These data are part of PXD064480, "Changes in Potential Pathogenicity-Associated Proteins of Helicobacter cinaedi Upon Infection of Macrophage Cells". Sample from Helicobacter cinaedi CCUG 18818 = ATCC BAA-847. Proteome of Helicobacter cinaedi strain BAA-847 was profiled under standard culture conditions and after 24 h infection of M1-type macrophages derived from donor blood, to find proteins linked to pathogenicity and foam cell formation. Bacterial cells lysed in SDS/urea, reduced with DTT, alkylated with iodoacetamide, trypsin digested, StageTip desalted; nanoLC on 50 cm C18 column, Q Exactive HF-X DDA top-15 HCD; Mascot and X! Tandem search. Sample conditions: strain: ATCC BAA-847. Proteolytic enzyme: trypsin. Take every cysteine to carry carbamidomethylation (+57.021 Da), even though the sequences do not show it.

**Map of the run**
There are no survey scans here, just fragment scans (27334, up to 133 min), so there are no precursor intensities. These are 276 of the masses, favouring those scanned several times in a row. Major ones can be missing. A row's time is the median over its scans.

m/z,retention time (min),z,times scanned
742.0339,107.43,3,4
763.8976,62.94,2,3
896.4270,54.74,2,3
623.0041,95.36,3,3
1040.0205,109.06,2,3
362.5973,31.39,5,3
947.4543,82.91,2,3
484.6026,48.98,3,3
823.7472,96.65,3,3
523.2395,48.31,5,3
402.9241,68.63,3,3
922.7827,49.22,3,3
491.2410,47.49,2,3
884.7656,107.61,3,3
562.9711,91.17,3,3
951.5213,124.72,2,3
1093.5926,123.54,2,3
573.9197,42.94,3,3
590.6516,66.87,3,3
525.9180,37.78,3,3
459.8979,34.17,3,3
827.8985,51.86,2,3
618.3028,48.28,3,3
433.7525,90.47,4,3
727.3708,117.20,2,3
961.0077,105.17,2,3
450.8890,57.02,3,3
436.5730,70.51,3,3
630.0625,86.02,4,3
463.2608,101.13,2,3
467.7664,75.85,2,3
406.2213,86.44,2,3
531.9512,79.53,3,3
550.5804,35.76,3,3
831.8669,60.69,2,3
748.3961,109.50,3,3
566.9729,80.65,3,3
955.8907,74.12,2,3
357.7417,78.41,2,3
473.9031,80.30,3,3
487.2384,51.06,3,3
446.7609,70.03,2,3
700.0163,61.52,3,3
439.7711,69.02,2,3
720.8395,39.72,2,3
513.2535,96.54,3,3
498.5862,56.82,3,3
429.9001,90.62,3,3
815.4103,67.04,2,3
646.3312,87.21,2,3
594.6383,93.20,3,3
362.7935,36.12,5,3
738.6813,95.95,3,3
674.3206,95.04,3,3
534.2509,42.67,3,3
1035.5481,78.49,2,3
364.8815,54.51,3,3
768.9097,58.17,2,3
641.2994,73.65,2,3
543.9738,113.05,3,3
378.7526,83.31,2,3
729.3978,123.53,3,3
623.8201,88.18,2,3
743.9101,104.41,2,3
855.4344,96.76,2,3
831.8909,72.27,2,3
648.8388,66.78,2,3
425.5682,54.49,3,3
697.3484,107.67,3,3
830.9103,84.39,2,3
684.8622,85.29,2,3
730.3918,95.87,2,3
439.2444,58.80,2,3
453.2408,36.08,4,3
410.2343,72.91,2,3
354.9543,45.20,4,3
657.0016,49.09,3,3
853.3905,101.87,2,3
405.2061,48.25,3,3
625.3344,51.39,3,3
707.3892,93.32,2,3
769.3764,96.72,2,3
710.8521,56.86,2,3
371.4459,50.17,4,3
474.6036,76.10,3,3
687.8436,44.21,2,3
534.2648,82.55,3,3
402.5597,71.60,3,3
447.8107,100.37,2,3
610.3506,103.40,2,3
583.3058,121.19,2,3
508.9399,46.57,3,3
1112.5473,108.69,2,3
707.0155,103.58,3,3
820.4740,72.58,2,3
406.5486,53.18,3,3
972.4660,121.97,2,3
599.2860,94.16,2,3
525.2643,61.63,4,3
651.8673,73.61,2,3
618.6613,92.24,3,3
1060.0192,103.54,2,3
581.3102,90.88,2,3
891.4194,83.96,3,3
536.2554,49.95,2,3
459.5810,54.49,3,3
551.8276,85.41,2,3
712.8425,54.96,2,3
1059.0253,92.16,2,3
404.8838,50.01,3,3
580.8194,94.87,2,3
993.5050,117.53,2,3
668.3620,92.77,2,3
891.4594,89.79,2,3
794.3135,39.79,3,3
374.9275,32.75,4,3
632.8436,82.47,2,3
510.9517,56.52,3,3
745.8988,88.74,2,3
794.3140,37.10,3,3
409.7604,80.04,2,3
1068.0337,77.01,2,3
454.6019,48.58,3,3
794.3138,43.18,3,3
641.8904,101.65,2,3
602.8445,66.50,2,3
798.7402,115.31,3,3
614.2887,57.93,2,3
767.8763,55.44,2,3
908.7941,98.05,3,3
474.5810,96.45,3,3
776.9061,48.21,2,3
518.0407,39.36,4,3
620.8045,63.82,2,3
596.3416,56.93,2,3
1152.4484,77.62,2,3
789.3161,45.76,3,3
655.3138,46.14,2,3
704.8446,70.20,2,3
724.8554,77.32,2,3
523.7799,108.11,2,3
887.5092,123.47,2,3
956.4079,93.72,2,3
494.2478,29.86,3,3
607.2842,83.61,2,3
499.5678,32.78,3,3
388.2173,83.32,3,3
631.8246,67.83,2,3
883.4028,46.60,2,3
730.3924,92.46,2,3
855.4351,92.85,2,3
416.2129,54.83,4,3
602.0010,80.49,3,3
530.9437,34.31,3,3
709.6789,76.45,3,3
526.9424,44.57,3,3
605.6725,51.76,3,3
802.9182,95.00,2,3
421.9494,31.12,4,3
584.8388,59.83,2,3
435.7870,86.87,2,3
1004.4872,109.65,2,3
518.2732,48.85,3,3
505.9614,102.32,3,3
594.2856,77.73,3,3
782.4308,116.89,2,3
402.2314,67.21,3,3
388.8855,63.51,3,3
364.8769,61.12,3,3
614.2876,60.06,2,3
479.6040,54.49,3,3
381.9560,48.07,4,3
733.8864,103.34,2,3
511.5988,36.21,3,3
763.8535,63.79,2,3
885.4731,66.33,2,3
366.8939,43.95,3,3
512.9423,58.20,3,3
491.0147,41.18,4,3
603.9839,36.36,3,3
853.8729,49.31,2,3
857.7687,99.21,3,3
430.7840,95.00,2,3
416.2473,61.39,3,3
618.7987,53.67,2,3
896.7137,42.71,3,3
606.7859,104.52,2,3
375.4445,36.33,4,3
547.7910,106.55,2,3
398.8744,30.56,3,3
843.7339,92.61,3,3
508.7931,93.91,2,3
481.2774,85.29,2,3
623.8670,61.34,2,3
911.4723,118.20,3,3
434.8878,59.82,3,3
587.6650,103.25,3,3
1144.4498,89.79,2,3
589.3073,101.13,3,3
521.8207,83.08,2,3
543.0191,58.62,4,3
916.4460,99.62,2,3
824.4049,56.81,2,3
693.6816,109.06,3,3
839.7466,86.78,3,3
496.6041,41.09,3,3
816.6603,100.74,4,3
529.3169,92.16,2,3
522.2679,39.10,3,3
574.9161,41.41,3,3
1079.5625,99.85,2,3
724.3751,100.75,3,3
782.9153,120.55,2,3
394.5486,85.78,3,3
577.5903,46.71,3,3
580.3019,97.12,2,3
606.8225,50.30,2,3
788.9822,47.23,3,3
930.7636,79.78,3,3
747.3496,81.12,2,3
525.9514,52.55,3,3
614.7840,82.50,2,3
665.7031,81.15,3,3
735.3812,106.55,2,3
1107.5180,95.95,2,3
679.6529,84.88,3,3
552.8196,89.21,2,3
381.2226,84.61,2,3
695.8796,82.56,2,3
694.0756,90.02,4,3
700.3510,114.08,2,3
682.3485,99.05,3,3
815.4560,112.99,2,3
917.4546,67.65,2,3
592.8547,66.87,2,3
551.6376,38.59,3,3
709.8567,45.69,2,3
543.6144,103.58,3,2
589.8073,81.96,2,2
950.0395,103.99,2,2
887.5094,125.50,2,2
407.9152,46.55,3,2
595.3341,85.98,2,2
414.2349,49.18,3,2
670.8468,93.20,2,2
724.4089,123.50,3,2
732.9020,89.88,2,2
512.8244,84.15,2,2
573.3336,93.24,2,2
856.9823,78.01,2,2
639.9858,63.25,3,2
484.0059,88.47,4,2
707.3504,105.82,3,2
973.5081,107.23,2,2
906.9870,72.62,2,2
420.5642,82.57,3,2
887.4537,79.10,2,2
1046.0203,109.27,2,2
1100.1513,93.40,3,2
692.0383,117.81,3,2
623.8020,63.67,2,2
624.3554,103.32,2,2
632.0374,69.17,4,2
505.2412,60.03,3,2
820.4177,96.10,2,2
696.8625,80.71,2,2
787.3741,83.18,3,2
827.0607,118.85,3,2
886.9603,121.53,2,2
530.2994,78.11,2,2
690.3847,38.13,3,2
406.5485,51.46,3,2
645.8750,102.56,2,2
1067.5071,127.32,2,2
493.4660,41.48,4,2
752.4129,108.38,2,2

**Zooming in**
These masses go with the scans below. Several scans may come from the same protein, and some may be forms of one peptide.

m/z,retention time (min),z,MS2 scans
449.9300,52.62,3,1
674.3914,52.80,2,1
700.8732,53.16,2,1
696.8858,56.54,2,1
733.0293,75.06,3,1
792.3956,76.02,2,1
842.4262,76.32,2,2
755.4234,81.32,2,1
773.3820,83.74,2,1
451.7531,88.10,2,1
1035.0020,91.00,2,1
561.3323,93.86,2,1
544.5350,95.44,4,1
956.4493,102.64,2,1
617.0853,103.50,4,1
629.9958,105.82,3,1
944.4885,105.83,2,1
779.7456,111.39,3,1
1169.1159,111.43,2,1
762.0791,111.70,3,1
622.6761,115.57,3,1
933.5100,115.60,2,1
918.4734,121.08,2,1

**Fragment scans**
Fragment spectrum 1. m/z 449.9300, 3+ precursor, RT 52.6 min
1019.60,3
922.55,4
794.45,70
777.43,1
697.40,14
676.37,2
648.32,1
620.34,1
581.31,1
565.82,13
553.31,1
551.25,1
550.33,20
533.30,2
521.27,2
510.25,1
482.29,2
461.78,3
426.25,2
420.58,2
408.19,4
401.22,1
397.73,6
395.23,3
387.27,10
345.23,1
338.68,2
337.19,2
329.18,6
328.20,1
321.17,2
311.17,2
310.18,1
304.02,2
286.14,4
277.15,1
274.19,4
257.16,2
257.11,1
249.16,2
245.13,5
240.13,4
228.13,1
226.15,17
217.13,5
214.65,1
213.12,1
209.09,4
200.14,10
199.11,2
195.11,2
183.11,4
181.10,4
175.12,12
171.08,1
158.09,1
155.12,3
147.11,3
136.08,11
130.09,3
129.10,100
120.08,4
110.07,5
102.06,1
Candidate: AKEPKPFYLVR
Match probability: 99%
Other candidates: none
Source protein: Multidrug resistance protein (mexB, A0AAI8MNY4)
Fragment matches:
- y1, 175.12
- y2, 274.19
- y3, 387.27
- y4, 550.33
- y5, 697.40
- y6, 794.45
- y6²⁺, 397.73
- y7, 922.55
- y7²⁺, 461.78
- y8, 1019.60
- y10³⁺, 426.25
- b2, 200.14
- b3, 329.18
- y1-NH3, 158.09
- y2-NH3, 257.16
- y4-NH3, 533.30
- y6-NH3, 777.43
- y9-H2O²⁺, 565.82
- b2-NH3, 183.11
- b3-H2O, 311.17
- int(PF-CO), 217.13
- int(PK), 226.15
- int(PF), 245.13
- int(YL-CO), 249.16
- int(YL), 277.15
- int(PFY), 408.19
- int(PFYL), 521.27
- int(PFYLV), 620.34
- imm E, 102.06
- imm F, 120.08
- imm Y, 136.08

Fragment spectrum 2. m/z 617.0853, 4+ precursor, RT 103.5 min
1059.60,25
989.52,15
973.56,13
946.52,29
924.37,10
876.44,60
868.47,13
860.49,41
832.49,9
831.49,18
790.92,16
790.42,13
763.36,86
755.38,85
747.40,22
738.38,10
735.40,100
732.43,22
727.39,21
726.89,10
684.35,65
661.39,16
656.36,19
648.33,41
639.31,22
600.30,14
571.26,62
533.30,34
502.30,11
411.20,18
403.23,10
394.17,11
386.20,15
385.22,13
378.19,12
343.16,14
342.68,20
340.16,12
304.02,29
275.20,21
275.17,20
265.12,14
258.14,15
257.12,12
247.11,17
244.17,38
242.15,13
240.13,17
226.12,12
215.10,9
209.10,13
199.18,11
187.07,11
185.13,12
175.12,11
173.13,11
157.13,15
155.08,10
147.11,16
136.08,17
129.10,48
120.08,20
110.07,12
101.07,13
Candidate: HASAFGIALQPGANALDVASAVEKK
Match probability: 99%
Other candidates: none
Source protein: Multidrug resistance protein (mexB, A0AAI8MNY4)
Fragment matches:
- y1, 147.11
- y6, 661.39
- y7, 732.43
- y8, 831.49
- y9, 946.52
- y10, 1059.60
- y15²⁺, 735.40
- b2, 209.10
- b6, 571.26
- b7, 684.35
- b7²⁺, 342.68
- b8, 755.38
- b8²⁺, 378.19
- b9, 868.47
- y1-H2O, 129.10
- y15-NH3²⁺, 726.89
- y16-H2O²⁺, 790.42
- y16-NH3²⁺, 790.92
- a7, 656.36
- a8, 727.39
- int(PGA), 226.12
- int(VAS-H2O), 240.13
- int(GIA), 242.15
- int(ANA), 257.12
- int(VAS), 258.14
- int(PGAN), 340.16
- int(PGANA), 411.20
- imm Q, 101.07
- imm H, 110.07
- imm F, 120.08
Another precursor seems to contribute: VKFEGSVLILDDSSIAR/3 at m/z 617.01, with y1 175.12, y5 533.30, b6 648.33, b7 747.40, y7 763.36, b8 860.49, y8 876.44, b9 973.56

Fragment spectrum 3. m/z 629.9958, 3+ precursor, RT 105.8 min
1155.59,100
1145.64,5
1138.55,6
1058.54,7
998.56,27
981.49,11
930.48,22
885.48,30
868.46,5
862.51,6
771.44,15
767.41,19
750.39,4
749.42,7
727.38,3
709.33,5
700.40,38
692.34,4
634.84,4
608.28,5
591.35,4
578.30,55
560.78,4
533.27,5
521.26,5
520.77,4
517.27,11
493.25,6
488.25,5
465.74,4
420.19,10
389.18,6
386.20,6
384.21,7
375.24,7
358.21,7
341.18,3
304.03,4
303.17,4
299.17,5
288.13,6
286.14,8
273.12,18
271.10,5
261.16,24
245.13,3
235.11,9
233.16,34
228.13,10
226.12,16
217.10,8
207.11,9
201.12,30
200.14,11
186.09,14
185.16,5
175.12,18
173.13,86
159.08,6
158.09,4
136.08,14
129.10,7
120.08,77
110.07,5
Candidate: SLFSANIPQYHLNLDR
Match probability: 99%
Other candidates: none
Source protein: Multidrug resistance protein (mexB, A0AAI8MNY4)
Fragment matches:
- y1, 175.12
- y4, 517.27
- y6, 767.41
- y7, 930.48
- y7²⁺, 465.74
- y8, 1058.54
- y9, 1155.59
- y9²⁺, 578.30
- y10²⁺, 634.84
- y12²⁺, 727.38
- b2, 201.12
- y1-NH3, 158.09
- y2-NH3, 273.12
- y3-NH3, 386.20
- y6-NH3, 750.39
- y8-H2O²⁺, 520.77
- y8-NH3²⁺, 521.26
- y9-NH3, 1138.55
- b5-H2O, 488.25
- a2, 173.13
- int(SA), 159.08
- int(AN), 186.09
- int(NI-CO), 200.14
- int(FS-CO), 207.11
- int(FS-H2O), 217.10
- int(PQ), 226.12
- int(NI), 228.13
- int(FS), 235.11
- int(ANI), 299.17
- int(PQY), 389.18
- int(FSAN), 420.19
- imm H, 110.07
- imm F, 120.08
- imm Y, 136.08
Another precursor seems to contribute: IFLNAPLDSIR/2 at m/z 629.86, with b2 261.16, y6 700.40, y7 771.44, y8 885.48, y9 998.56

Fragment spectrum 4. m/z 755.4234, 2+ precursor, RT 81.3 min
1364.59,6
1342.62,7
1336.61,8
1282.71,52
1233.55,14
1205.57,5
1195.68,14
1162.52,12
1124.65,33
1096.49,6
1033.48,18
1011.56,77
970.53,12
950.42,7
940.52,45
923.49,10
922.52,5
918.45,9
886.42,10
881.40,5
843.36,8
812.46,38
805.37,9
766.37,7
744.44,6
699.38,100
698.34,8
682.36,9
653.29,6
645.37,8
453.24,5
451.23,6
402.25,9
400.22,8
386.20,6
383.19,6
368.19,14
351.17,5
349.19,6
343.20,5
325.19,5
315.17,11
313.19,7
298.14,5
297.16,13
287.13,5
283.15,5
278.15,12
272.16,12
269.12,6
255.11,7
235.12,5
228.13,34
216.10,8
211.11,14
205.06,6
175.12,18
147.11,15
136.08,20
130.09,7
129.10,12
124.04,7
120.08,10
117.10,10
Candidate: VQSALAQLPAEVQR
Match probability: 99%
Other candidates: none
Source protein: Multidrug resistance protein (mexB, A0AAI8MNY4)
Fragment matches:
- y1, 175.12
- y3, 402.25
- y6, 699.38
- y7, 812.46
- y8, 940.52
- y9, 1011.56
- y10, 1124.65
- y11, 1195.68
- y12, 1282.71
- b2, 228.13
- b3, 315.17
- b4, 386.20
- y6-NH3, 682.36
- y8-H2O, 922.52
- y8-NH3, 923.49
- b2-NH3, 211.11
- b3-H2O, 297.16
- b3-NH3, 298.14
- b4-H2O, 368.19
- int(QS), 216.10
- int(SAL), 272.16
- int(LAQ), 313.19
- int(SALA), 343.20
- int(QSAL), 400.22
Another precursor seems to contribute: DRPAYAMIDEAMK/2 at m/z 755.86, with y1 147.11, y2 278.15, y3 349.19, b7 805.37, b8 918.45, b9 1033.48, b10 1162.52, b11 1233.55, b12 1364.59

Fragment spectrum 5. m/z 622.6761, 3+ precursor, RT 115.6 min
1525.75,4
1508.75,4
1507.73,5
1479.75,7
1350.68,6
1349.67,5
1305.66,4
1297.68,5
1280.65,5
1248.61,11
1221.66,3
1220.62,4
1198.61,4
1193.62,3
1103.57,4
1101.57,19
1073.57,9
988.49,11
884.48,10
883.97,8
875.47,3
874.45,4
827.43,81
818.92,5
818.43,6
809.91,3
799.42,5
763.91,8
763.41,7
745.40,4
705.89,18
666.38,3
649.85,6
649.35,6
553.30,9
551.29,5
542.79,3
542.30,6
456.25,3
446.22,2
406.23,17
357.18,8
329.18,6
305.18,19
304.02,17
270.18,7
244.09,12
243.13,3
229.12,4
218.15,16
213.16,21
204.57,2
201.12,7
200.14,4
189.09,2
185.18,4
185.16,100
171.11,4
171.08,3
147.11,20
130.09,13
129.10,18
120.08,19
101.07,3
Candidate: VIGADIVDRFNLFTSAK
Match probability: 99%
Other candidates: none
Source protein: Multidrug resistance protein (mexB, A0AAI8MNY4)
Fragment matches:
- y1, 147.11
- y2, 218.15
- y3, 305.18
- y4, 406.23
- y5, 553.30
- y6, 666.38
- y9²⁺, 542.30
- y10, 1198.61
- y11, 1297.68
- y11²⁺, 649.35
- y12²⁺, 705.89
- y13²⁺, 763.41
- y15²⁺, 827.43
- y16²⁺, 883.97
- b2, 213.16
- b3, 270.18
- b5, 456.25
- y1-H2O, 129.10
- y1-NH3, 130.09
- y2-H2O, 200.14
- y2-NH3, 201.12
- y11-NH3, 1280.65
- y13-NH3, 1508.75
- y15-H2O²⁺, 818.43
- y15-NH3²⁺, 818.92
- y16-NH3²⁺, 875.47
- a2, 185.16
- int(TS-H2O), 171.08
- int(IG), 171.11
- int(TS), 189.09
- int(DI), 229.12
- int(GAD), 244.09
- int(IGAD), 357.18
- imm F, 120.08
- y11²⁺ iso1, 649.85
- y13²⁺ iso1, 763.91

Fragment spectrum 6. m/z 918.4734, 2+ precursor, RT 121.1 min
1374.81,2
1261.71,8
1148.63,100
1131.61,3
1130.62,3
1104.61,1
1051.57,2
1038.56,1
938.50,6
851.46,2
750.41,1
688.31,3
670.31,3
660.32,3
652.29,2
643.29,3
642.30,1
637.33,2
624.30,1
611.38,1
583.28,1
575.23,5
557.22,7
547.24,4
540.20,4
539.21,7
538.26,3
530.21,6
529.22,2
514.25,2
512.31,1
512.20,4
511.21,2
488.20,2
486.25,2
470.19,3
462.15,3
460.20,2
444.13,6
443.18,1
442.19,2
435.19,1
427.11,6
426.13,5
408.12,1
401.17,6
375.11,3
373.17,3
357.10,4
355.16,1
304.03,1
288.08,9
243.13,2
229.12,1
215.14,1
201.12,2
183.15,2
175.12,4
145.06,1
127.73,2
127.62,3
Candidate: SSN[Deamidated]GDLIPISTLVSFER
Match probability: 95%
Other candidates: none
Source protein: Multidrug resistance protein (mexB, A0AAI8MNY4)
Fragment matches:
- y1, 175.12
- y4, 538.26
- y5, 637.33
- y6, 750.41
- y7, 851.46
- y8, 938.50
- y9, 1051.57
- y10, 1148.63
- y11, 1261.71
- y12, 1374.81
- b5, 462.15
- b6, 575.23
- b7, 688.31
- y10-H2O, 1130.62
- y10-NH3, 1131.61
- b5-H2O, 444.13
- b6-H2O, 557.22
- b7-H2O, 670.31
- a6, 547.24
- a7, 660.32
- int(IS), 201.12
- int(TL), 215.14
- int(DL), 229.12
- int(N[Deamidated]GD), 288.08
- int(SN[Deamidated]GD), 375.11
- int(N[Deamidated]GDL), 401.17
- int(PISTL), 512.31
- int(PISTLV), 611.38

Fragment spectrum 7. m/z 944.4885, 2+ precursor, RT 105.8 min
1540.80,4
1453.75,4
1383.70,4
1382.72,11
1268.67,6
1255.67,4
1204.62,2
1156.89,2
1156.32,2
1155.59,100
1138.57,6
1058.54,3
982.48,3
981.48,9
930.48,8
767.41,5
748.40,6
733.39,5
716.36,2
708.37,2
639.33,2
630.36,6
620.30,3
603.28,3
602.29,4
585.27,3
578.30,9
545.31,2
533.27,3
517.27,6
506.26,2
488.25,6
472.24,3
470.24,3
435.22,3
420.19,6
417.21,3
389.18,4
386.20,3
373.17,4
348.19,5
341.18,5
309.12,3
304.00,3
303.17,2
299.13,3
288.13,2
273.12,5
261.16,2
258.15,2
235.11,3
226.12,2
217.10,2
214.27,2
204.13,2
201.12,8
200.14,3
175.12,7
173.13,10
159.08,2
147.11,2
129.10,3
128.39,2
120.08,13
Same neutral mass as scan 3, in a different charge state and at about the same time. The peaks in common include scan 3's b2, y1, y4, y6, y7, y8, y9 and y9²⁺.
Candidate: SLFSANIPQYHLNLDR
Match probability: 99%
Other candidates: none
Source protein: Multidrug resistance protein (mexB, A0AAI8MNY4)
Fragment matches:
- y1, 175.12
- y4, 517.27
- y5, 630.36
- y6, 767.41
- y7, 930.48
- y8, 1058.54
- y9, 1155.59
- y9²⁺, 578.30
- y10, 1268.67
- y11, 1382.72
- y12, 1453.75
- y13, 1540.80
- b2, 201.12
- b3, 348.19
- b4, 435.22
- b5, 506.26
- b6, 620.30
- b7, 733.39
- y2-NH3, 273.12
- y3-NH3, 386.20
- y9-NH3, 1138.57
- b4-H2O, 417.21
- b5-H2O, 488.25
- b6-H2O, 602.29
- b6-NH3, 603.28
- b7-NH3, 716.36
- a2, 173.13
- int(SA), 159.08
- int(FS-H2O), 217.10
- int(PQ), 226.12
- int(FS), 235.11
- int(PQY), 389.18
- int(FSAN), 420.19
- int(PQYHL), 639.33
- imm F, 120.08

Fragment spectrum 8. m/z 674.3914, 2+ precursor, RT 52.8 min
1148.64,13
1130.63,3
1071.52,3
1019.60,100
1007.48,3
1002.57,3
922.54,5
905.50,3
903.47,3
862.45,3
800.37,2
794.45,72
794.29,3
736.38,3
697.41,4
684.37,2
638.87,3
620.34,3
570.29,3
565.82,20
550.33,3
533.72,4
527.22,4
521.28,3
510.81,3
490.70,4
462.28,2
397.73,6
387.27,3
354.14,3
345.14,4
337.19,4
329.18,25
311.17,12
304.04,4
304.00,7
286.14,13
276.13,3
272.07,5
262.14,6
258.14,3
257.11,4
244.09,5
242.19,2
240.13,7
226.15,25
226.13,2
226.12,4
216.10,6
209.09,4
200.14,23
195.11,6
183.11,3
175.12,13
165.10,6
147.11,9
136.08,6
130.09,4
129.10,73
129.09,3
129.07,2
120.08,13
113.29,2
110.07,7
Same neutral mass as scan 1, in a different charge state and at about the same time. Recurring here: that scan's y1, y3, y4, y5, y6, y6²⁺, y7 and y8.
Candidate: AKEPKPFYLVR
Match probability: 99%
Other candidates: none
Source protein: Multidrug resistance protein (mexB, A0AAI8MNY4)
Fragment matches:
- y1, 175.12
- y3, 387.27
- y4, 550.33
- y5, 697.41
- y6, 794.45
- y6²⁺, 397.73
- y7, 922.54
- y8, 1019.60
- y9, 1148.64
- y10²⁺, 638.87
- b2, 200.14
- b3, 329.18
- y8-NH3, 1002.57
- y9-H2O, 1130.63
- y9-H2O²⁺, 565.82
- b2-NH3, 183.11
- b3-H2O, 311.17
- int(PK), 226.15
- int(KE-H2O), 240.13
- int(KE), 258.14
- int(PFYL), 521.28
- int(PFYLV), 620.34
- imm F, 120.08
- imm Y, 136.08

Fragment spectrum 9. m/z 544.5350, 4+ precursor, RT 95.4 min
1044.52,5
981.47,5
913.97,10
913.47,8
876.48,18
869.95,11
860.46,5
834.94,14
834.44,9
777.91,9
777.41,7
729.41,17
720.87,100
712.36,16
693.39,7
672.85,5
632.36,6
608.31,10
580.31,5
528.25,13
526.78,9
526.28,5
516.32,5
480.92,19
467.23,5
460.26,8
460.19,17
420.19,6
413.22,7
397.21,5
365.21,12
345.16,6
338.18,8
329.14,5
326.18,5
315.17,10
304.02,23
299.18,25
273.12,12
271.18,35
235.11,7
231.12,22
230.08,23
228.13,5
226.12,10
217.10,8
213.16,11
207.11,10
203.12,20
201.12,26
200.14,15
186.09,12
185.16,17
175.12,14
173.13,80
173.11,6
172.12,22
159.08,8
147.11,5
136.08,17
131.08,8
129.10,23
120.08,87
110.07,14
Candidate: SLFSANIPQYHLNLDRER selected as M+2
Match probability: 99%
Other candidates: none
Source protein: Multidrug resistance protein (mexB, A0AAI8MNY4)
Fragment matches:
- y1, 175.12
- y3, 460.26
- y8²⁺, 526.78
- y9²⁺, 608.31
- y11²⁺, 720.87
- y11³⁺, 480.92
- y12²⁺, 777.41
- y13²⁺, 834.44
- y14²⁺, 869.95
- y14³⁺, 580.31
- y15²⁺, 913.47
- b2, 201.12
- y11-NH3²⁺, 712.36
- a2, 173.13
- int(SA-CO), 131.08
- int(SA), 159.08
- int(AN), 186.09
- int(NI-CO), 200.14
- int(FS-CO), 207.11
- int(FS-H2O), 217.10
- int(PQ), 226.12
- int(NI), 228.13
- int(FS), 235.11
- int(SAN), 273.12
- imm H, 110.07
- imm F, 120.08
- imm Y, 136.08
- y12²⁺ iso1, 777.91
- y13²⁺ iso1, 834.94
- y15²⁺ iso1, 913.97

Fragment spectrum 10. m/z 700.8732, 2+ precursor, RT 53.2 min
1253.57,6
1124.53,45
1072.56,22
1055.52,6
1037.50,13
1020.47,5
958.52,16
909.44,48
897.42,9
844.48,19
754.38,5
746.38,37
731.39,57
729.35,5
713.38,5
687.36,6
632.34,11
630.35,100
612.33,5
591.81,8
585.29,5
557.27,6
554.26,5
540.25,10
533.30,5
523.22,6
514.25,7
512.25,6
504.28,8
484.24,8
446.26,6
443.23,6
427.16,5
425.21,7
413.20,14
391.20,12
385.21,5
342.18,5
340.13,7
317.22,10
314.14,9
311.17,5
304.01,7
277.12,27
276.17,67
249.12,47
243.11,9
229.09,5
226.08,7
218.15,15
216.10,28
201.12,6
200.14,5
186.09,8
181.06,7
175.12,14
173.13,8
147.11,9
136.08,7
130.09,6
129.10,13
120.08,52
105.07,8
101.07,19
Candidate: LSQNNLTPSEVAK
Match probability: 99%
Other candidates: none
Source protein: Multidrug resistance protein (mexB, A0AAI8MNY4)
Fragment matches:
- y1, 147.11
- y2, 218.15
- y3, 317.22
- y4, 446.26
- y5, 533.30
- y6, 630.35
- y7, 731.39
- y8, 844.48
- y9, 958.52
- y10, 1072.56
- b2, 201.12
- b4, 443.23
- b5, 557.27
- y1-H2O, 129.10
- y1-NH3, 130.09
- y2-H2O, 200.14
- y6-H2O, 612.33
- y7-H2O, 713.38
- y11-H2O²⁺, 591.81
- b3-H2O, 311.17
- b4-H2O, 425.21
- b5-NH3, 540.25
- b7-NH3, 754.38
- a2, 173.13
- int(PSE), 314.14
- int(NNL), 342.18
- int(PSEV), 413.20
- int(PSEVA), 484.24
- imm Q, 101.07
Another precursor seems to contribute: FESQYNQIDTR/2 at m/z 700.83, with y1 175.12, y2 276.17, b2 277.12, y3 391.20, y4 504.28, y5 632.34, y6 746.38, y7 909.44, y8 1037.50, y9 1124.53, y10 1253.57

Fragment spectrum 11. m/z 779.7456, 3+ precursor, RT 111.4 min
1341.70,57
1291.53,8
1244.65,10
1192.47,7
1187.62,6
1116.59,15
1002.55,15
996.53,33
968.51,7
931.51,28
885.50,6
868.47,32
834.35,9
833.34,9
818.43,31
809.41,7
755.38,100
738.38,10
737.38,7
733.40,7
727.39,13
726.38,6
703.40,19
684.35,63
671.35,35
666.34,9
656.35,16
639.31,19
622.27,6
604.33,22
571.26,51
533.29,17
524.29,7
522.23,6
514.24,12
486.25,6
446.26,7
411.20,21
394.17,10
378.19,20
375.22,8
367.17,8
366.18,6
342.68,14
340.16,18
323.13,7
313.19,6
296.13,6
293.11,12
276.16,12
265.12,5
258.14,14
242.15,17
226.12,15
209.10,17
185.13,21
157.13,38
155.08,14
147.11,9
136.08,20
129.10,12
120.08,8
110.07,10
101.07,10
Relative to scan 2, this peptide measures about 128.10 Da lighter. Recurring here: scan 2's b2, b6, b7, b7²⁺, b8, b8²⁺, b9 and y1. Shifted by that mass: that scan's y6 to 533.29 (y5 here), y7 to 604.33 (y6 here), y8 to 703.40 (y7 here), y9 to 818.43 (y8 here), y10 to 931.51 (y9 here).
Candidate: HASAFGIALQPGANALDVASAVEK
Match probability: 99%
Other candidates: none
Source protein: Multidrug resistance protein (mexB, A0AAI8MNY4)
Fragment matches:
- y1, 147.11
- y2, 276.16
- y3, 375.22
- y4, 446.26
- y5, 533.29
- y6, 604.33
- y7, 703.40
- y8, 818.43
- y9, 931.51
- y10, 1002.55
- y11, 1116.59
- y12, 1187.62
- y13, 1244.65
- y14, 1341.70
- y14²⁺, 671.35
- b2, 209.10
- b3, 296.13
- b4, 367.17
- b5, 514.24
- b6, 571.26
- b7, 684.35
- b7²⁺, 342.68
- b8, 755.38
- b8²⁺, 378.19
- b9, 868.47
- b10, 996.53
- y1-H2O, 129.10
- y2-H2O, 258.14
- y15-H2O²⁺, 726.38
- b7-H2O, 666.34
- b17-NH3²⁺, 809.41
- a5, 486.25
- a7, 656.35
- a8, 727.39
- int(PG), 155.08
- int(IA-CO), 157.13
- int(IA), 185.13
- int(QP), 226.12
- int(LQ), 242.15
- int(ALQ), 313.19
- int(PGAN), 340.16
- int(PGANA), 411.20
- imm Q, 101.07
- imm H, 110.07
- imm F, 120.08

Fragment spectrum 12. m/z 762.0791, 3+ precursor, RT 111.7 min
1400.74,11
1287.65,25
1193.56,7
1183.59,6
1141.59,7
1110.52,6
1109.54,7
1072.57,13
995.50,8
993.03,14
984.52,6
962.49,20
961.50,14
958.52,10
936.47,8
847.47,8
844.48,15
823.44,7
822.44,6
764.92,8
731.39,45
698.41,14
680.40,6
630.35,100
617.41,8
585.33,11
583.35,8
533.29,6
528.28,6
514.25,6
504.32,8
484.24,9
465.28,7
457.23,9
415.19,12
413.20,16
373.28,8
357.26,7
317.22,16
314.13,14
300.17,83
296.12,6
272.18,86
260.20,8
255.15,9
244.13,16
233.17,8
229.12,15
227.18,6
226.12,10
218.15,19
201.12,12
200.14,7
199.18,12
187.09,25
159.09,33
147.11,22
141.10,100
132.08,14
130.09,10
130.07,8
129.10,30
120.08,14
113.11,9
Compared with scan 10, this peptide measures about 883.48 Da heavier. Shared peaks include scan 10's y2, y3, y5, y6, y7, y8, y9 and y10.
Candidate: IWLDIDKLSQNNLTPSEVAK
Match probability: 99%
Other candidates: none
Source protein: Multidrug resistance protein (mexB, A0AAI8MNY4)
Fragment matches:
- y1, 147.11
- y2, 218.15
- y3, 317.22
- y5, 533.29
- y6, 630.35
- y7, 731.39
- y8, 844.48
- y9, 958.52
- y10, 1072.57
- y12, 1287.65
- y13, 1400.74
- y14²⁺, 764.92
- y15²⁺, 822.44
- y18²⁺, 993.03
- b2, 300.17
- b4, 528.28
- y1-H2O, 129.10
- y1-NH3, 130.09
- y2-H2O, 200.14
- y2-NH3, 201.12
- y11-NH3, 1183.59
- a2, 272.18
- int(LD), 229.12
- int(DK), 244.13
- int(PSE-H2O), 296.12
- int(PSE), 314.13
- int(PSEV), 413.20
- int(LDID), 457.23
- int(PSEVA), 484.24
- imm W, 159.09

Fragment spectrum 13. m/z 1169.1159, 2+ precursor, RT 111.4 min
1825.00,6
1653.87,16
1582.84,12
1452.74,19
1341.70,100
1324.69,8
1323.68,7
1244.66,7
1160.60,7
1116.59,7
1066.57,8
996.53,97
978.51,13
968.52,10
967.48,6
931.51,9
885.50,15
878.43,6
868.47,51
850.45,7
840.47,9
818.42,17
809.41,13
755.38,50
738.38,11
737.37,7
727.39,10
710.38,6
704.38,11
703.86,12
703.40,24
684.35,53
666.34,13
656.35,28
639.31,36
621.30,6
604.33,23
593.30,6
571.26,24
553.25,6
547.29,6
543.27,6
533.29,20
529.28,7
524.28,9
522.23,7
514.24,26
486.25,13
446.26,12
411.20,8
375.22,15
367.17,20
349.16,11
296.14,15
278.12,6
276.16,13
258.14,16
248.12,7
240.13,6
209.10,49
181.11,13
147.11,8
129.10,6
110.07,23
The same neutral mass as scan 11, in a different charge state and at about the same time. Shared peaks include that scan's y5, y6, y7, y8, y9, y11, y13 and y14.
Candidate: HASAFGIALQPGANALDVASAVEK
Match probability: 99%
Other candidates: none
Source protein: Multidrug resistance protein (mexB, A0AAI8MNY4)
Fragment matches:
- y1, 147.11
- y2, 276.16
- y3, 375.22
- y4, 446.26
- y5, 533.29
- y6, 604.33
- y7, 703.40
- y8, 818.42
- y9, 931.51
- y11, 1116.59
- y13, 1244.66
- y14, 1341.70
- y16, 1582.84
- y17, 1653.87
- b2, 209.10
- b3, 296.14
- b4, 367.17
- b5, 514.24
- b6, 571.26
- b7, 684.35
- b8, 755.38
- b9, 868.47
- b10, 996.53
- b15²⁺, 703.86
- y1-H2O, 129.10
- y2-H2O, 258.14
- y14-H2O, 1323.68
- y15-NH3, 1452.74
- b3-H2O, 278.12
- b4-H2O, 349.16
- b6-H2O, 553.25
- b7-H2O, 666.34
- b8-H2O, 737.37
- b10-H2O, 978.51
- a2, 181.11
- a5, 486.25
- a6, 543.27
- a7, 656.35
- a8, 727.39
- a9, 840.47
- precursor-NH3²⁺, 1160.60
- int(PGANA), 411.20
- int(PGANAL), 524.28
- imm H, 110.07
- y14-H2O iso1, 1324.69

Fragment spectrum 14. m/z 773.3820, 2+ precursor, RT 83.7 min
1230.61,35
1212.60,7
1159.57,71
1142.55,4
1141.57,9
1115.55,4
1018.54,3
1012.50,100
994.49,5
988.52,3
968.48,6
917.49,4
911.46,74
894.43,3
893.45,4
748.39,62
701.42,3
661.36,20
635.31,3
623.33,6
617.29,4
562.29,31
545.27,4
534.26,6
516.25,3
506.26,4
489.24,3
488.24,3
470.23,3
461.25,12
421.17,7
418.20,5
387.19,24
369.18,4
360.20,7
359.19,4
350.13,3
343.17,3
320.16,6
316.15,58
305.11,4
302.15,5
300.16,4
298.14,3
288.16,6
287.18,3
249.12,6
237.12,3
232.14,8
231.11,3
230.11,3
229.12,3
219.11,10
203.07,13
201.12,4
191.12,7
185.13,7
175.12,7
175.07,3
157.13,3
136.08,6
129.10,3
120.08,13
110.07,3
Candidate: SDIAFTYSVTTQGR
Match probability: 99%
Other candidates: none
Source protein: Multidrug resistance protein (mexB, A0AAI8MNY4)
Fragment matches:
- y1, 175.12
- y2, 232.14
- y3, 360.20
- y4, 461.25
- y5, 562.29
- y6, 661.36
- y7, 748.39
- y8, 911.46
- y9, 1012.50
- y10, 1159.57
- y11, 1230.61
- b2, 203.07
- b3, 316.15
- b4, 387.19
- b5, 534.26
- b6, 635.31
- y3-NH3, 343.17
- y5-NH3, 545.27
- y8-H2O, 893.45
- y8-NH3, 894.43
- y9-H2O, 994.49
- y10-H2O, 1141.57
- y10-NH3, 1142.55
- y11-H2O, 1212.60
- b3-H2O, 298.14
- b4-H2O, 369.18
- b5-H2O, 516.25
- b6-H2O, 617.29
- a2, 175.07
- a3, 288.16
- a4, 359.19
- a5, 506.26
- int(IA-CO), 157.13
- int(IA), 185.13
- int(AF-CO), 191.12
- int(VT), 201.12
- int(AF), 219.11
- int(DI), 229.12
- int(TQ), 230.11
- int(FT-H2O), 231.11
- int(FT), 249.12
- int(DIA), 300.16
- int(AFT-H2O), 302.15
- int(AFT), 320.16
- imm F, 120.08
- imm Y, 136.08
Another precursor seems to contribute: IMIHQPLGGAQGQATDIEIQAK/3 at m/z 773.74, with b5 623.33, y6 701.42, y8 917.49, b10 1018.54

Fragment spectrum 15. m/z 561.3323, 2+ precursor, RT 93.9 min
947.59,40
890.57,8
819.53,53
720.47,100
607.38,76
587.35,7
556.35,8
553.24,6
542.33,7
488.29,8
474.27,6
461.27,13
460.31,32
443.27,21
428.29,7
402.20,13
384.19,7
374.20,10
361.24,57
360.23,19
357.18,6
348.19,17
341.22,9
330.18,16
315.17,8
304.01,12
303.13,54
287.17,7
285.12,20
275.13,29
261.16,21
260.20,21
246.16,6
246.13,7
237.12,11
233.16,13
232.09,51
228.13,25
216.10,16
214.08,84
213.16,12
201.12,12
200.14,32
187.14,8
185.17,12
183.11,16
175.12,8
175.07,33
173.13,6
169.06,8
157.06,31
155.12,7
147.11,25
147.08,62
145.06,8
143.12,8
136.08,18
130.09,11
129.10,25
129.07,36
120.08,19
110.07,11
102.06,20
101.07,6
Candidate: SSGAVIFVTLK
Match probability: 99%
Other candidates: none
Source protein: Multidrug resistance protein (mexB, A0AAI8MNY4)
Fragment matches:
- y1, 147.11
- y2, 260.20
- y3, 361.24
- y4, 460.31
- y5, 607.38
- y6, 720.47
- y7, 819.53
- y8, 890.57
- y9, 947.59
- b2, 175.07
- b3, 232.09
- b4, 303.13
- b5, 402.20
- y1-H2O, 129.10
- y1-NH3, 130.09
- b2-H2O, 157.06
- b3-H2O, 214.08
- b4-H2O, 285.12
- b5-H2O, 384.19
- a2, 147.08
- a4, 275.13
- a5, 374.20
- int(GA-CO), 101.07
- int(GA), 129.07
- int(SG), 145.06
- int(VT-CO), 173.13
- int(VT-H2O), 183.11
- int(VI-CO), 185.17
- int(VT), 201.12
- int(VI), 213.16
- int(SGA), 216.10
- int(GAV), 228.13
- int(IF-CO), 233.16
- int(IF), 261.16
- int(SGAV), 315.17
- int(FVT-H2O), 330.18
- int(GAVI), 341.22
- int(FVT), 348.19
- int(VIF), 360.23
- imm F, 120.08

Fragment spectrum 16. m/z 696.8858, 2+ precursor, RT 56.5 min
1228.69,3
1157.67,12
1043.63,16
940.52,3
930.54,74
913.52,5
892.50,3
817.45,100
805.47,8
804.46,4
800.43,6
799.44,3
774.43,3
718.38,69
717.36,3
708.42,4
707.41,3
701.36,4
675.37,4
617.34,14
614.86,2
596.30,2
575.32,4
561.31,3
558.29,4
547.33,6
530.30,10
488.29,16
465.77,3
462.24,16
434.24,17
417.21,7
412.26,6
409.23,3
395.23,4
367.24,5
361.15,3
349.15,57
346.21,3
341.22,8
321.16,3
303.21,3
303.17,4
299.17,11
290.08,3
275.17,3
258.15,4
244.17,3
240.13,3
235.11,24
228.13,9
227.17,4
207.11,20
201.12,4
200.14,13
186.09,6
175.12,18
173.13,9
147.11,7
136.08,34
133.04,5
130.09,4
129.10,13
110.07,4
Candidate: YANLLVTEANKR selected as M+1
Match probability: 99%
Other candidates: none
Source protein: Multidrug resistance protein (mexB, A0AAI8MNY4)
Fragment matches:
- y1, 175.12
- y2, 303.21
- y4, 488.29
- y5, 617.34
- y6, 718.38
- y7, 817.45
- y7²⁺, 409.23
- y8, 930.54
- y8²⁺, 465.77
- y9, 1043.63
- y10, 1157.67
- y11, 1228.69
- y11²⁺, 614.86
- b2, 235.11
- b3, 349.15
- b4, 462.24
- b5, 575.32
- y6-NH3, 701.36
- y7-H2O, 799.44
- y7-NH3, 800.43
- b5-NH3, 558.29
- a2, 207.11
- a3, 321.16
- a4, 434.24
- a5, 547.33
- int(VT-CO), 173.13
- int(AN), 186.09
- int(NL-CO), 200.14
- int(VT), 201.12
- int(LL), 227.17
- int(NL), 228.13
- int(ANL), 299.17
- int(NLL), 341.22
- int(ANLL), 412.26
- imm Y, 136.08

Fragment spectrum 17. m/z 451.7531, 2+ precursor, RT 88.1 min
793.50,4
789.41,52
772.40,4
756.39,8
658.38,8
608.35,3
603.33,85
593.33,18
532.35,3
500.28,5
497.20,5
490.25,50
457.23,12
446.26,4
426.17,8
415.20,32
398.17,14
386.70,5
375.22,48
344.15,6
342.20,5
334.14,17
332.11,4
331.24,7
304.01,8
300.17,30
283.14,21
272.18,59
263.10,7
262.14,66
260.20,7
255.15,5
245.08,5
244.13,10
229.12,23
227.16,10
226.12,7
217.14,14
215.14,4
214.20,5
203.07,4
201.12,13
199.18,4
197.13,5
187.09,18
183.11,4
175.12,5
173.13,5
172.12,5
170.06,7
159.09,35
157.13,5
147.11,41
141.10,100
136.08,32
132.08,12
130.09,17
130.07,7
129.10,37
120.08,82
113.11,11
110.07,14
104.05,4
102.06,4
Candidate: IWLDIDK
Match probability: 99%
Other candidates: none
Source protein: Multidrug resistance protein (mexB, A0AAI8MNY4)
Fragment matches:
- y1, 147.11
- y2, 262.14
- y3, 375.22
- y4, 490.25
- y5, 603.33
- y6, 789.41
- b2, 300.17
- b6, 756.39
- y1-H2O, 129.10
- y1-NH3, 130.09
- y2-H2O, 244.13
- y6-NH3²⁺, 386.70
- a2, 272.18
- int(LD-CO), 201.12
- int(LD), 229.12
- int(LDI), 342.20
- int(DID), 344.15
- int(WLD), 415.20
- int(LDID), 457.23
- imm W, 159.09

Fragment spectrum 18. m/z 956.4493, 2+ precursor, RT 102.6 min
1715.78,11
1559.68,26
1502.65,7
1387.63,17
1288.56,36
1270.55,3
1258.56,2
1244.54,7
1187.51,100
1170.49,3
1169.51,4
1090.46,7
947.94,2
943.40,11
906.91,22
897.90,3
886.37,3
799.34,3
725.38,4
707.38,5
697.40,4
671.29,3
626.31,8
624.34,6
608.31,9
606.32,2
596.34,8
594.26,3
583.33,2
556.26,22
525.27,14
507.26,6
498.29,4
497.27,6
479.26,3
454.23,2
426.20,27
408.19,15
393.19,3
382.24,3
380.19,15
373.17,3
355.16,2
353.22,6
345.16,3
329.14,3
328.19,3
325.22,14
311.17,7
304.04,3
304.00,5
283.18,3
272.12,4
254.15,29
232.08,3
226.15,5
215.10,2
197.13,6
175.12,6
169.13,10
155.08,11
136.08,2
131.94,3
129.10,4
Candidate: VPGVGDVTPFGSQDYSMR
Match probability: 99%
Other candidates: none
Source protein: Multidrug resistance protein (mexB, A0AAI8MNY4)
Fragment matches:
- y1, 175.12
- y3, 393.19
- y4, 556.26
- y5, 671.29
- y6, 799.34
- y7, 886.37
- y8, 943.40
- y9, 1090.46
- y10, 1187.51
- y10²⁺, 594.26
- y11, 1288.56
- y12, 1387.63
- y13, 1502.65
- y14, 1559.68
- y16, 1715.78
- y17²⁺, 906.91
- b2, 197.13
- b3, 254.15
- b4, 353.22
- b6, 525.27
- b7, 624.34
- b8, 725.38
- y10-H2O, 1169.51
- y10-NH3, 1170.49
- y11-H2O, 1270.55
- y17-H2O²⁺, 897.90
- b6-H2O, 507.26
- b7-H2O, 606.32
- b8-H2O, 707.38
- a2, 169.13
- a3, 226.15
- a4, 325.22
- a6, 497.27
- a7, 596.34
- precursor-NH3²⁺, 947.94
- int(PG), 155.08
- int(DV), 215.10
- int(VGD), 272.12
- int(PGVG), 311.17
- int(GVGD), 329.14
- int(GDVT), 373.17
- int(PGVGD), 426.20
- imm Y, 136.08

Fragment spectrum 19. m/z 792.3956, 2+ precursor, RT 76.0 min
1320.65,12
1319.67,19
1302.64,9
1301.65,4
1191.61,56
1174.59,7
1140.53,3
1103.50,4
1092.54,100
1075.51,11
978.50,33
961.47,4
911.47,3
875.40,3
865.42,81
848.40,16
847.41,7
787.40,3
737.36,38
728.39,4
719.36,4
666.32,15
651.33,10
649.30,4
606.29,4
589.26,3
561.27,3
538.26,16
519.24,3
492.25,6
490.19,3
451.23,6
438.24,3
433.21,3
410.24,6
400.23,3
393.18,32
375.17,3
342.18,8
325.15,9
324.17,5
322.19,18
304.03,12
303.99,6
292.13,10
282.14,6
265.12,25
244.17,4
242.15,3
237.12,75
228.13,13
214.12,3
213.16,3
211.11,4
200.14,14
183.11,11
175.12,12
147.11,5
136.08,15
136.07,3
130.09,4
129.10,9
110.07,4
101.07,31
Candidate: TYQVNIQAQSEFR
Match probability: 99%
Other candidates: none
Source protein: Multidrug resistance protein (mexB, A0AAI8MNY4)
Fragment matches:
- y1, 175.12
- y2, 322.19
- y3, 451.23
- y4, 538.26
- y5, 666.32
- y6, 737.36
- y7, 865.42
- y7²⁺, 433.21
- y8, 978.50
- y9, 1092.54
- y10, 1191.61
- y11, 1319.67
- b2, 265.12
- b3, 393.18
- b4, 492.25
- b5, 606.29
- y5-NH3, 649.30
- y7-H2O, 847.41
- y7-NH3, 848.40
- y8-NH3, 961.47
- y9-NH3, 1075.51
- y10-NH3, 1174.59
- y11-H2O, 1301.65
- y11-NH3, 1302.64
- y11-H2O²⁺, 651.33
- b3-H2O, 375.17
- b5-NH3, 589.26
- a2, 237.12
- int(QV-CO), 200.14
- int(VN), 214.12
- int(QV), 228.13
- int(IQ), 242.15
- int(YQ), 292.13
- int(QVN), 342.18
- imm Q, 101.07
- imm Y, 136.08

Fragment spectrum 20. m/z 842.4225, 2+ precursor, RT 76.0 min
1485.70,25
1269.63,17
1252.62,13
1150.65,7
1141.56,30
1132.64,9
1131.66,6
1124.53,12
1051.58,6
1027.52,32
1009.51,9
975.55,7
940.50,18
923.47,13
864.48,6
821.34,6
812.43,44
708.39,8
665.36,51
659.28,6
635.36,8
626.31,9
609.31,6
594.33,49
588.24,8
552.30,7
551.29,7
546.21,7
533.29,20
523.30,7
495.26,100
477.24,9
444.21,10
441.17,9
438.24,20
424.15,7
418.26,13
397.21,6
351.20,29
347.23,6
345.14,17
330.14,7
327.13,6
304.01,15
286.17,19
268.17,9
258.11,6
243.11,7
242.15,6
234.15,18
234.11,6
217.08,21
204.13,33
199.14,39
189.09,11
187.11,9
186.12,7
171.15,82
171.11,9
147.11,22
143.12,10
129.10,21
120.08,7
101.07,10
Candidate: VVSEQNSQFAVGSFGK
Match probability: 99%
Other candidates: none
Source protein: Multidrug resistance protein (mexB, A0AAI8MNY4)
Fragment matches:
- y1, 147.11
- y2, 204.13
- y3, 351.20
- y4, 438.24
- y5, 495.26
- y6, 594.33
- y7, 665.36
- y8, 812.43
- y9, 940.50
- y10, 1027.52
- y11, 1141.56
- y12, 1269.63
- y14, 1485.70
- b2, 199.14
- b3, 286.17
- y1-H2O, 129.10
- y2-H2O, 186.12
- y2-NH3, 187.11
- y5-H2O, 477.24
- y9-NH3, 923.47
- y10-H2O, 1009.51
- y11-NH3, 1124.53
- y12-H2O²⁺, 626.31
- b3-H2O, 268.17
- b4-H2O, 397.21
- a2, 171.15
- int(AV-CO), 143.12
- int(AV), 171.11
- int(SE-CO), 189.09
- int(SE), 217.08
- int(QN), 243.11
- int(EQ), 258.11
- int(SEQ-H2O), 327.13
- int(QNS), 330.14
- int(SEQ), 345.14
- int(VSEQ), 444.21
- imm Q, 101.07
- imm F, 120.08

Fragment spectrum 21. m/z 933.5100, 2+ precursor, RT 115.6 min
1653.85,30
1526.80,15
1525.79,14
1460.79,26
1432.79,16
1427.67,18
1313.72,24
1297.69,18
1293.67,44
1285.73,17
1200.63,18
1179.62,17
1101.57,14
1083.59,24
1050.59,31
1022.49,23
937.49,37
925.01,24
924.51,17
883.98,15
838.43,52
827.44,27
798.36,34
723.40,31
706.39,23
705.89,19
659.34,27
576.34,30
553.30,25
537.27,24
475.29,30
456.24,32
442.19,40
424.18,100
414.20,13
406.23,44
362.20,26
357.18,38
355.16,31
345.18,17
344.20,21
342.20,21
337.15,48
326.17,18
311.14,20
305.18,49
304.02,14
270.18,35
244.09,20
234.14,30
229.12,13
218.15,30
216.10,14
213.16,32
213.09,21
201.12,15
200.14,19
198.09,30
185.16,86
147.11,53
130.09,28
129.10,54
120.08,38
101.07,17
The same neutral mass as scan 5, at another charge and at about the same time. Shared peaks include that scan's y2, y3, y4, y5, y11, y12²⁺, y15²⁺ and y16²⁺.
Candidate: VIGADIVDRFNLFTSAK
Match probability: 99%
Other candidates: none
Source protein: Multidrug resistance protein (mexB, A0AAI8MNY4)
Fragment matches:
- y1, 147.11
- y2, 218.15
- y3, 305.18
- y4, 406.23
- y5, 553.30
- y9, 1083.59
- y11, 1297.69
- y12²⁺, 705.89
- y13, 1525.79
- y15, 1653.85
- y15²⁺, 827.44
- y16²⁺, 883.98
- b2, 213.16
- b3, 270.18
- b5, 456.24
- b11, 1200.63
- b12, 1313.72
- b13, 1460.79
- y1-H2O, 129.10
- y1-NH3, 130.09
- y2-H2O, 200.14
- y2-NH3, 201.12
- a2, 185.16
- a12, 1285.73
- a13, 1432.79
- precursor-H2O²⁺, 924.51
- int(GAD), 244.09
- int(LFT-H2O), 344.20
- int(IGAD), 357.18
- int(LFT), 362.20
- imm F, 120.08
- y12²⁺ iso1, 706.39
- precursor-H2O²⁺ iso1, 925.01
- y13 iso1, 1526.80

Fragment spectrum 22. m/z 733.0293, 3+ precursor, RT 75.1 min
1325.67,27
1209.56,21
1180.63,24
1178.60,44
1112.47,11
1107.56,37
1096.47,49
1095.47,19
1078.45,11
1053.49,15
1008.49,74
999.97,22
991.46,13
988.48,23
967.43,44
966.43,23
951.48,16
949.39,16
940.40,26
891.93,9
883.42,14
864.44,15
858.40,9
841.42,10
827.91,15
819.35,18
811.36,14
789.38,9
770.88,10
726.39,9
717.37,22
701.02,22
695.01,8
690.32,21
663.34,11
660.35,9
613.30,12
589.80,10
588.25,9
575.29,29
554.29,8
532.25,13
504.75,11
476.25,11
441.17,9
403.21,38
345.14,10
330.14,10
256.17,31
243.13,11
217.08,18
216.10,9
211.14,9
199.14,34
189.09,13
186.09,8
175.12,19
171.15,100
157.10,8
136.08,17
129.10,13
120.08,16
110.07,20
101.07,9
Against scan 20, the neutral mass is about 513.24 Da heavier. Shared peaks include that scan's b2. Moved by the same mass: that scan's y1 to 660.35 (y5 here), y2 to 717.37 (y6 here), y3 to 864.44 (y7 here), y4 to 951.48 (y8 here), y5 to 1008.49 (y9 here).
Candidate: VVSEQNSQFAVGSFGKEPMR
Match probability: 99%
Other candidates: none
Source protein: Multidrug resistance protein (mexB, A0AAI8MNY4)
Fragment matches:
- y1, 175.12
- y3, 403.21
- y4, 532.25
- y5, 660.35
- y6, 717.37
- y7, 864.44
- y8, 951.48
- y8²⁺, 476.25
- y9, 1008.49
- y9²⁺, 504.75
- y10, 1107.56
- y10²⁺, 554.29
- y11, 1178.60
- y11²⁺, 589.80
- y12, 1325.67
- y12²⁺, 663.34
- y14²⁺, 770.88
- y15²⁺, 827.91
- y16²⁺, 891.93
- y18²⁺, 999.97
- b2, 199.14
- y9-NH3, 991.46
- y16-NH3²⁺, 883.42
- a2, 171.15
- int(VG-CO), 129.10
- int(VG), 157.10
- int(SE-CO), 189.09
- int(SQ), 216.10
- int(SE), 217.08
- int(QNS), 330.14
- int(SEQ), 345.14
- imm Q, 101.07
- imm F, 120.08
Another precursor seems to contribute: SRLESSECYVFDLHTAER/3 at m/z 733.68, with y5 613.30, y6 726.39, b7 789.38, y8 988.48, b9 1112.47

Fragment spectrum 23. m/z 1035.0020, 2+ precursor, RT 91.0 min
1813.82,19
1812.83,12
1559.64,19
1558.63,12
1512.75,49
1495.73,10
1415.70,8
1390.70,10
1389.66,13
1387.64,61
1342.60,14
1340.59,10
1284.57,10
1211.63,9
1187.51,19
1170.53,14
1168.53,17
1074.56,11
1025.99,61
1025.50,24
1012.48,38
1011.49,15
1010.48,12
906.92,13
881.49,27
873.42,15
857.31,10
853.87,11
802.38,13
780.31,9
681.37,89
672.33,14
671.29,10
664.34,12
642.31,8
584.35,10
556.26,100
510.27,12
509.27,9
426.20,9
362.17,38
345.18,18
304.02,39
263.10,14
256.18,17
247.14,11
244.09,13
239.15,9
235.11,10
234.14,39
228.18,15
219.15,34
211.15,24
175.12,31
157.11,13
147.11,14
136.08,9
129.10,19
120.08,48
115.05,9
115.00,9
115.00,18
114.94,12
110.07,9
Candidate: RVPGVGDVTPFGSQDYSMR selected as M+1
Match probability: 90%
Other candidates: none
Source protein: Multidrug resistance protein (mexB, A0AAI8MNY4)
Fragment matches:
- y1, 175.12
- y4, 556.26
- y10, 1187.51
- y12, 1387.64
- y17, 1812.83
- y17²⁺, 906.92
- b2, 256.18
- b7, 681.37
- b9, 881.49
- b15, 1512.75
- y1-H2O, 157.11
- b2-NH3, 239.15
- b7-NH3, 664.34
- b15-NH3, 1495.73
- b17-NH3²⁺, 873.42
- a2, 228.18
- precursor-H2O²⁺, 1025.50
- precursor-NH3²⁺, 1025.99
- int(QD), 244.09
- int(PGVGD), 426.20
- imm F, 120.08
- imm Y, 136.08
- y17 iso1, 1813.82

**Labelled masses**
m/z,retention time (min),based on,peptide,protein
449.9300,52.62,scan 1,AKEPKPFYLVR,mexB
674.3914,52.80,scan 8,AKEPKPFYLVR,mexB
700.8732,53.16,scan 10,LSQNNLTPSEVAK,mexB
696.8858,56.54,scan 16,YANLLVTEANKR selected as M+1,mexB
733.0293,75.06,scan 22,VVSEQNSQFAVGSFGKEPMR,mexB
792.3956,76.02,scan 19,TYQVNIQAQSEFR,mexB
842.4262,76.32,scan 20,VVSEQNSQFAVGSFGK,mexB
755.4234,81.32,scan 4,VQSALAQLPAEVQR,mexB
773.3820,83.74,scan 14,SDIAFTYSVTTQGR,mexB
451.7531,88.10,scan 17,IWLDIDK,mexB
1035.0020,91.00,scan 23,RVPGVGDVTPFGSQDYSMR selected as M+1,mexB
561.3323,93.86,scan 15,SSGAVIFVTLK,mexB
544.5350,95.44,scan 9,SLFSANIPQYHLNLDRER selected as M+2,mexB
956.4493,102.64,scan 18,VPGVGDVTPFGSQDYSMR,mexB
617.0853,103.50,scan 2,HASAFGIALQPGANALDVASAVEKK,mexB
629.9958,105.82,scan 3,SLFSANIPQYHLNLDR,mexB
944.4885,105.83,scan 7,SLFSANIPQYHLNLDR,mexB
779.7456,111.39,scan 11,HASAFGIALQPGANALDVASAVEK,mexB
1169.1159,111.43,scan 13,HASAFGIALQPGANALDVASAVEK,mexB
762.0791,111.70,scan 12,IWLDIDKLSQNNLTPSEVAK,mexB
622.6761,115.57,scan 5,VIGADIVDRFNLFTSAK,mexB
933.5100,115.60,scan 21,VIGADIVDRFNLFTSAK,mexB
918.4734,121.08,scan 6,SSN[Deamidated]GDLIPISTLVSFER,mexB

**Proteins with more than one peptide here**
- Scans 1, 2, 3, 4, 5, 6, 7, 8, 9, 10, 11, 12, 13, 14, 15, 16, 17, 18, 19, 20, 21, 22 and 23: 19 peptides of Multidrug resistance protein (mexB, A0AAI8MNY4). These scans cover residues 111-124, 168-240, 286-310, 506-516, 624-634, 697-708, 716-733, 766-778 and 791-824 of its 1043 residues.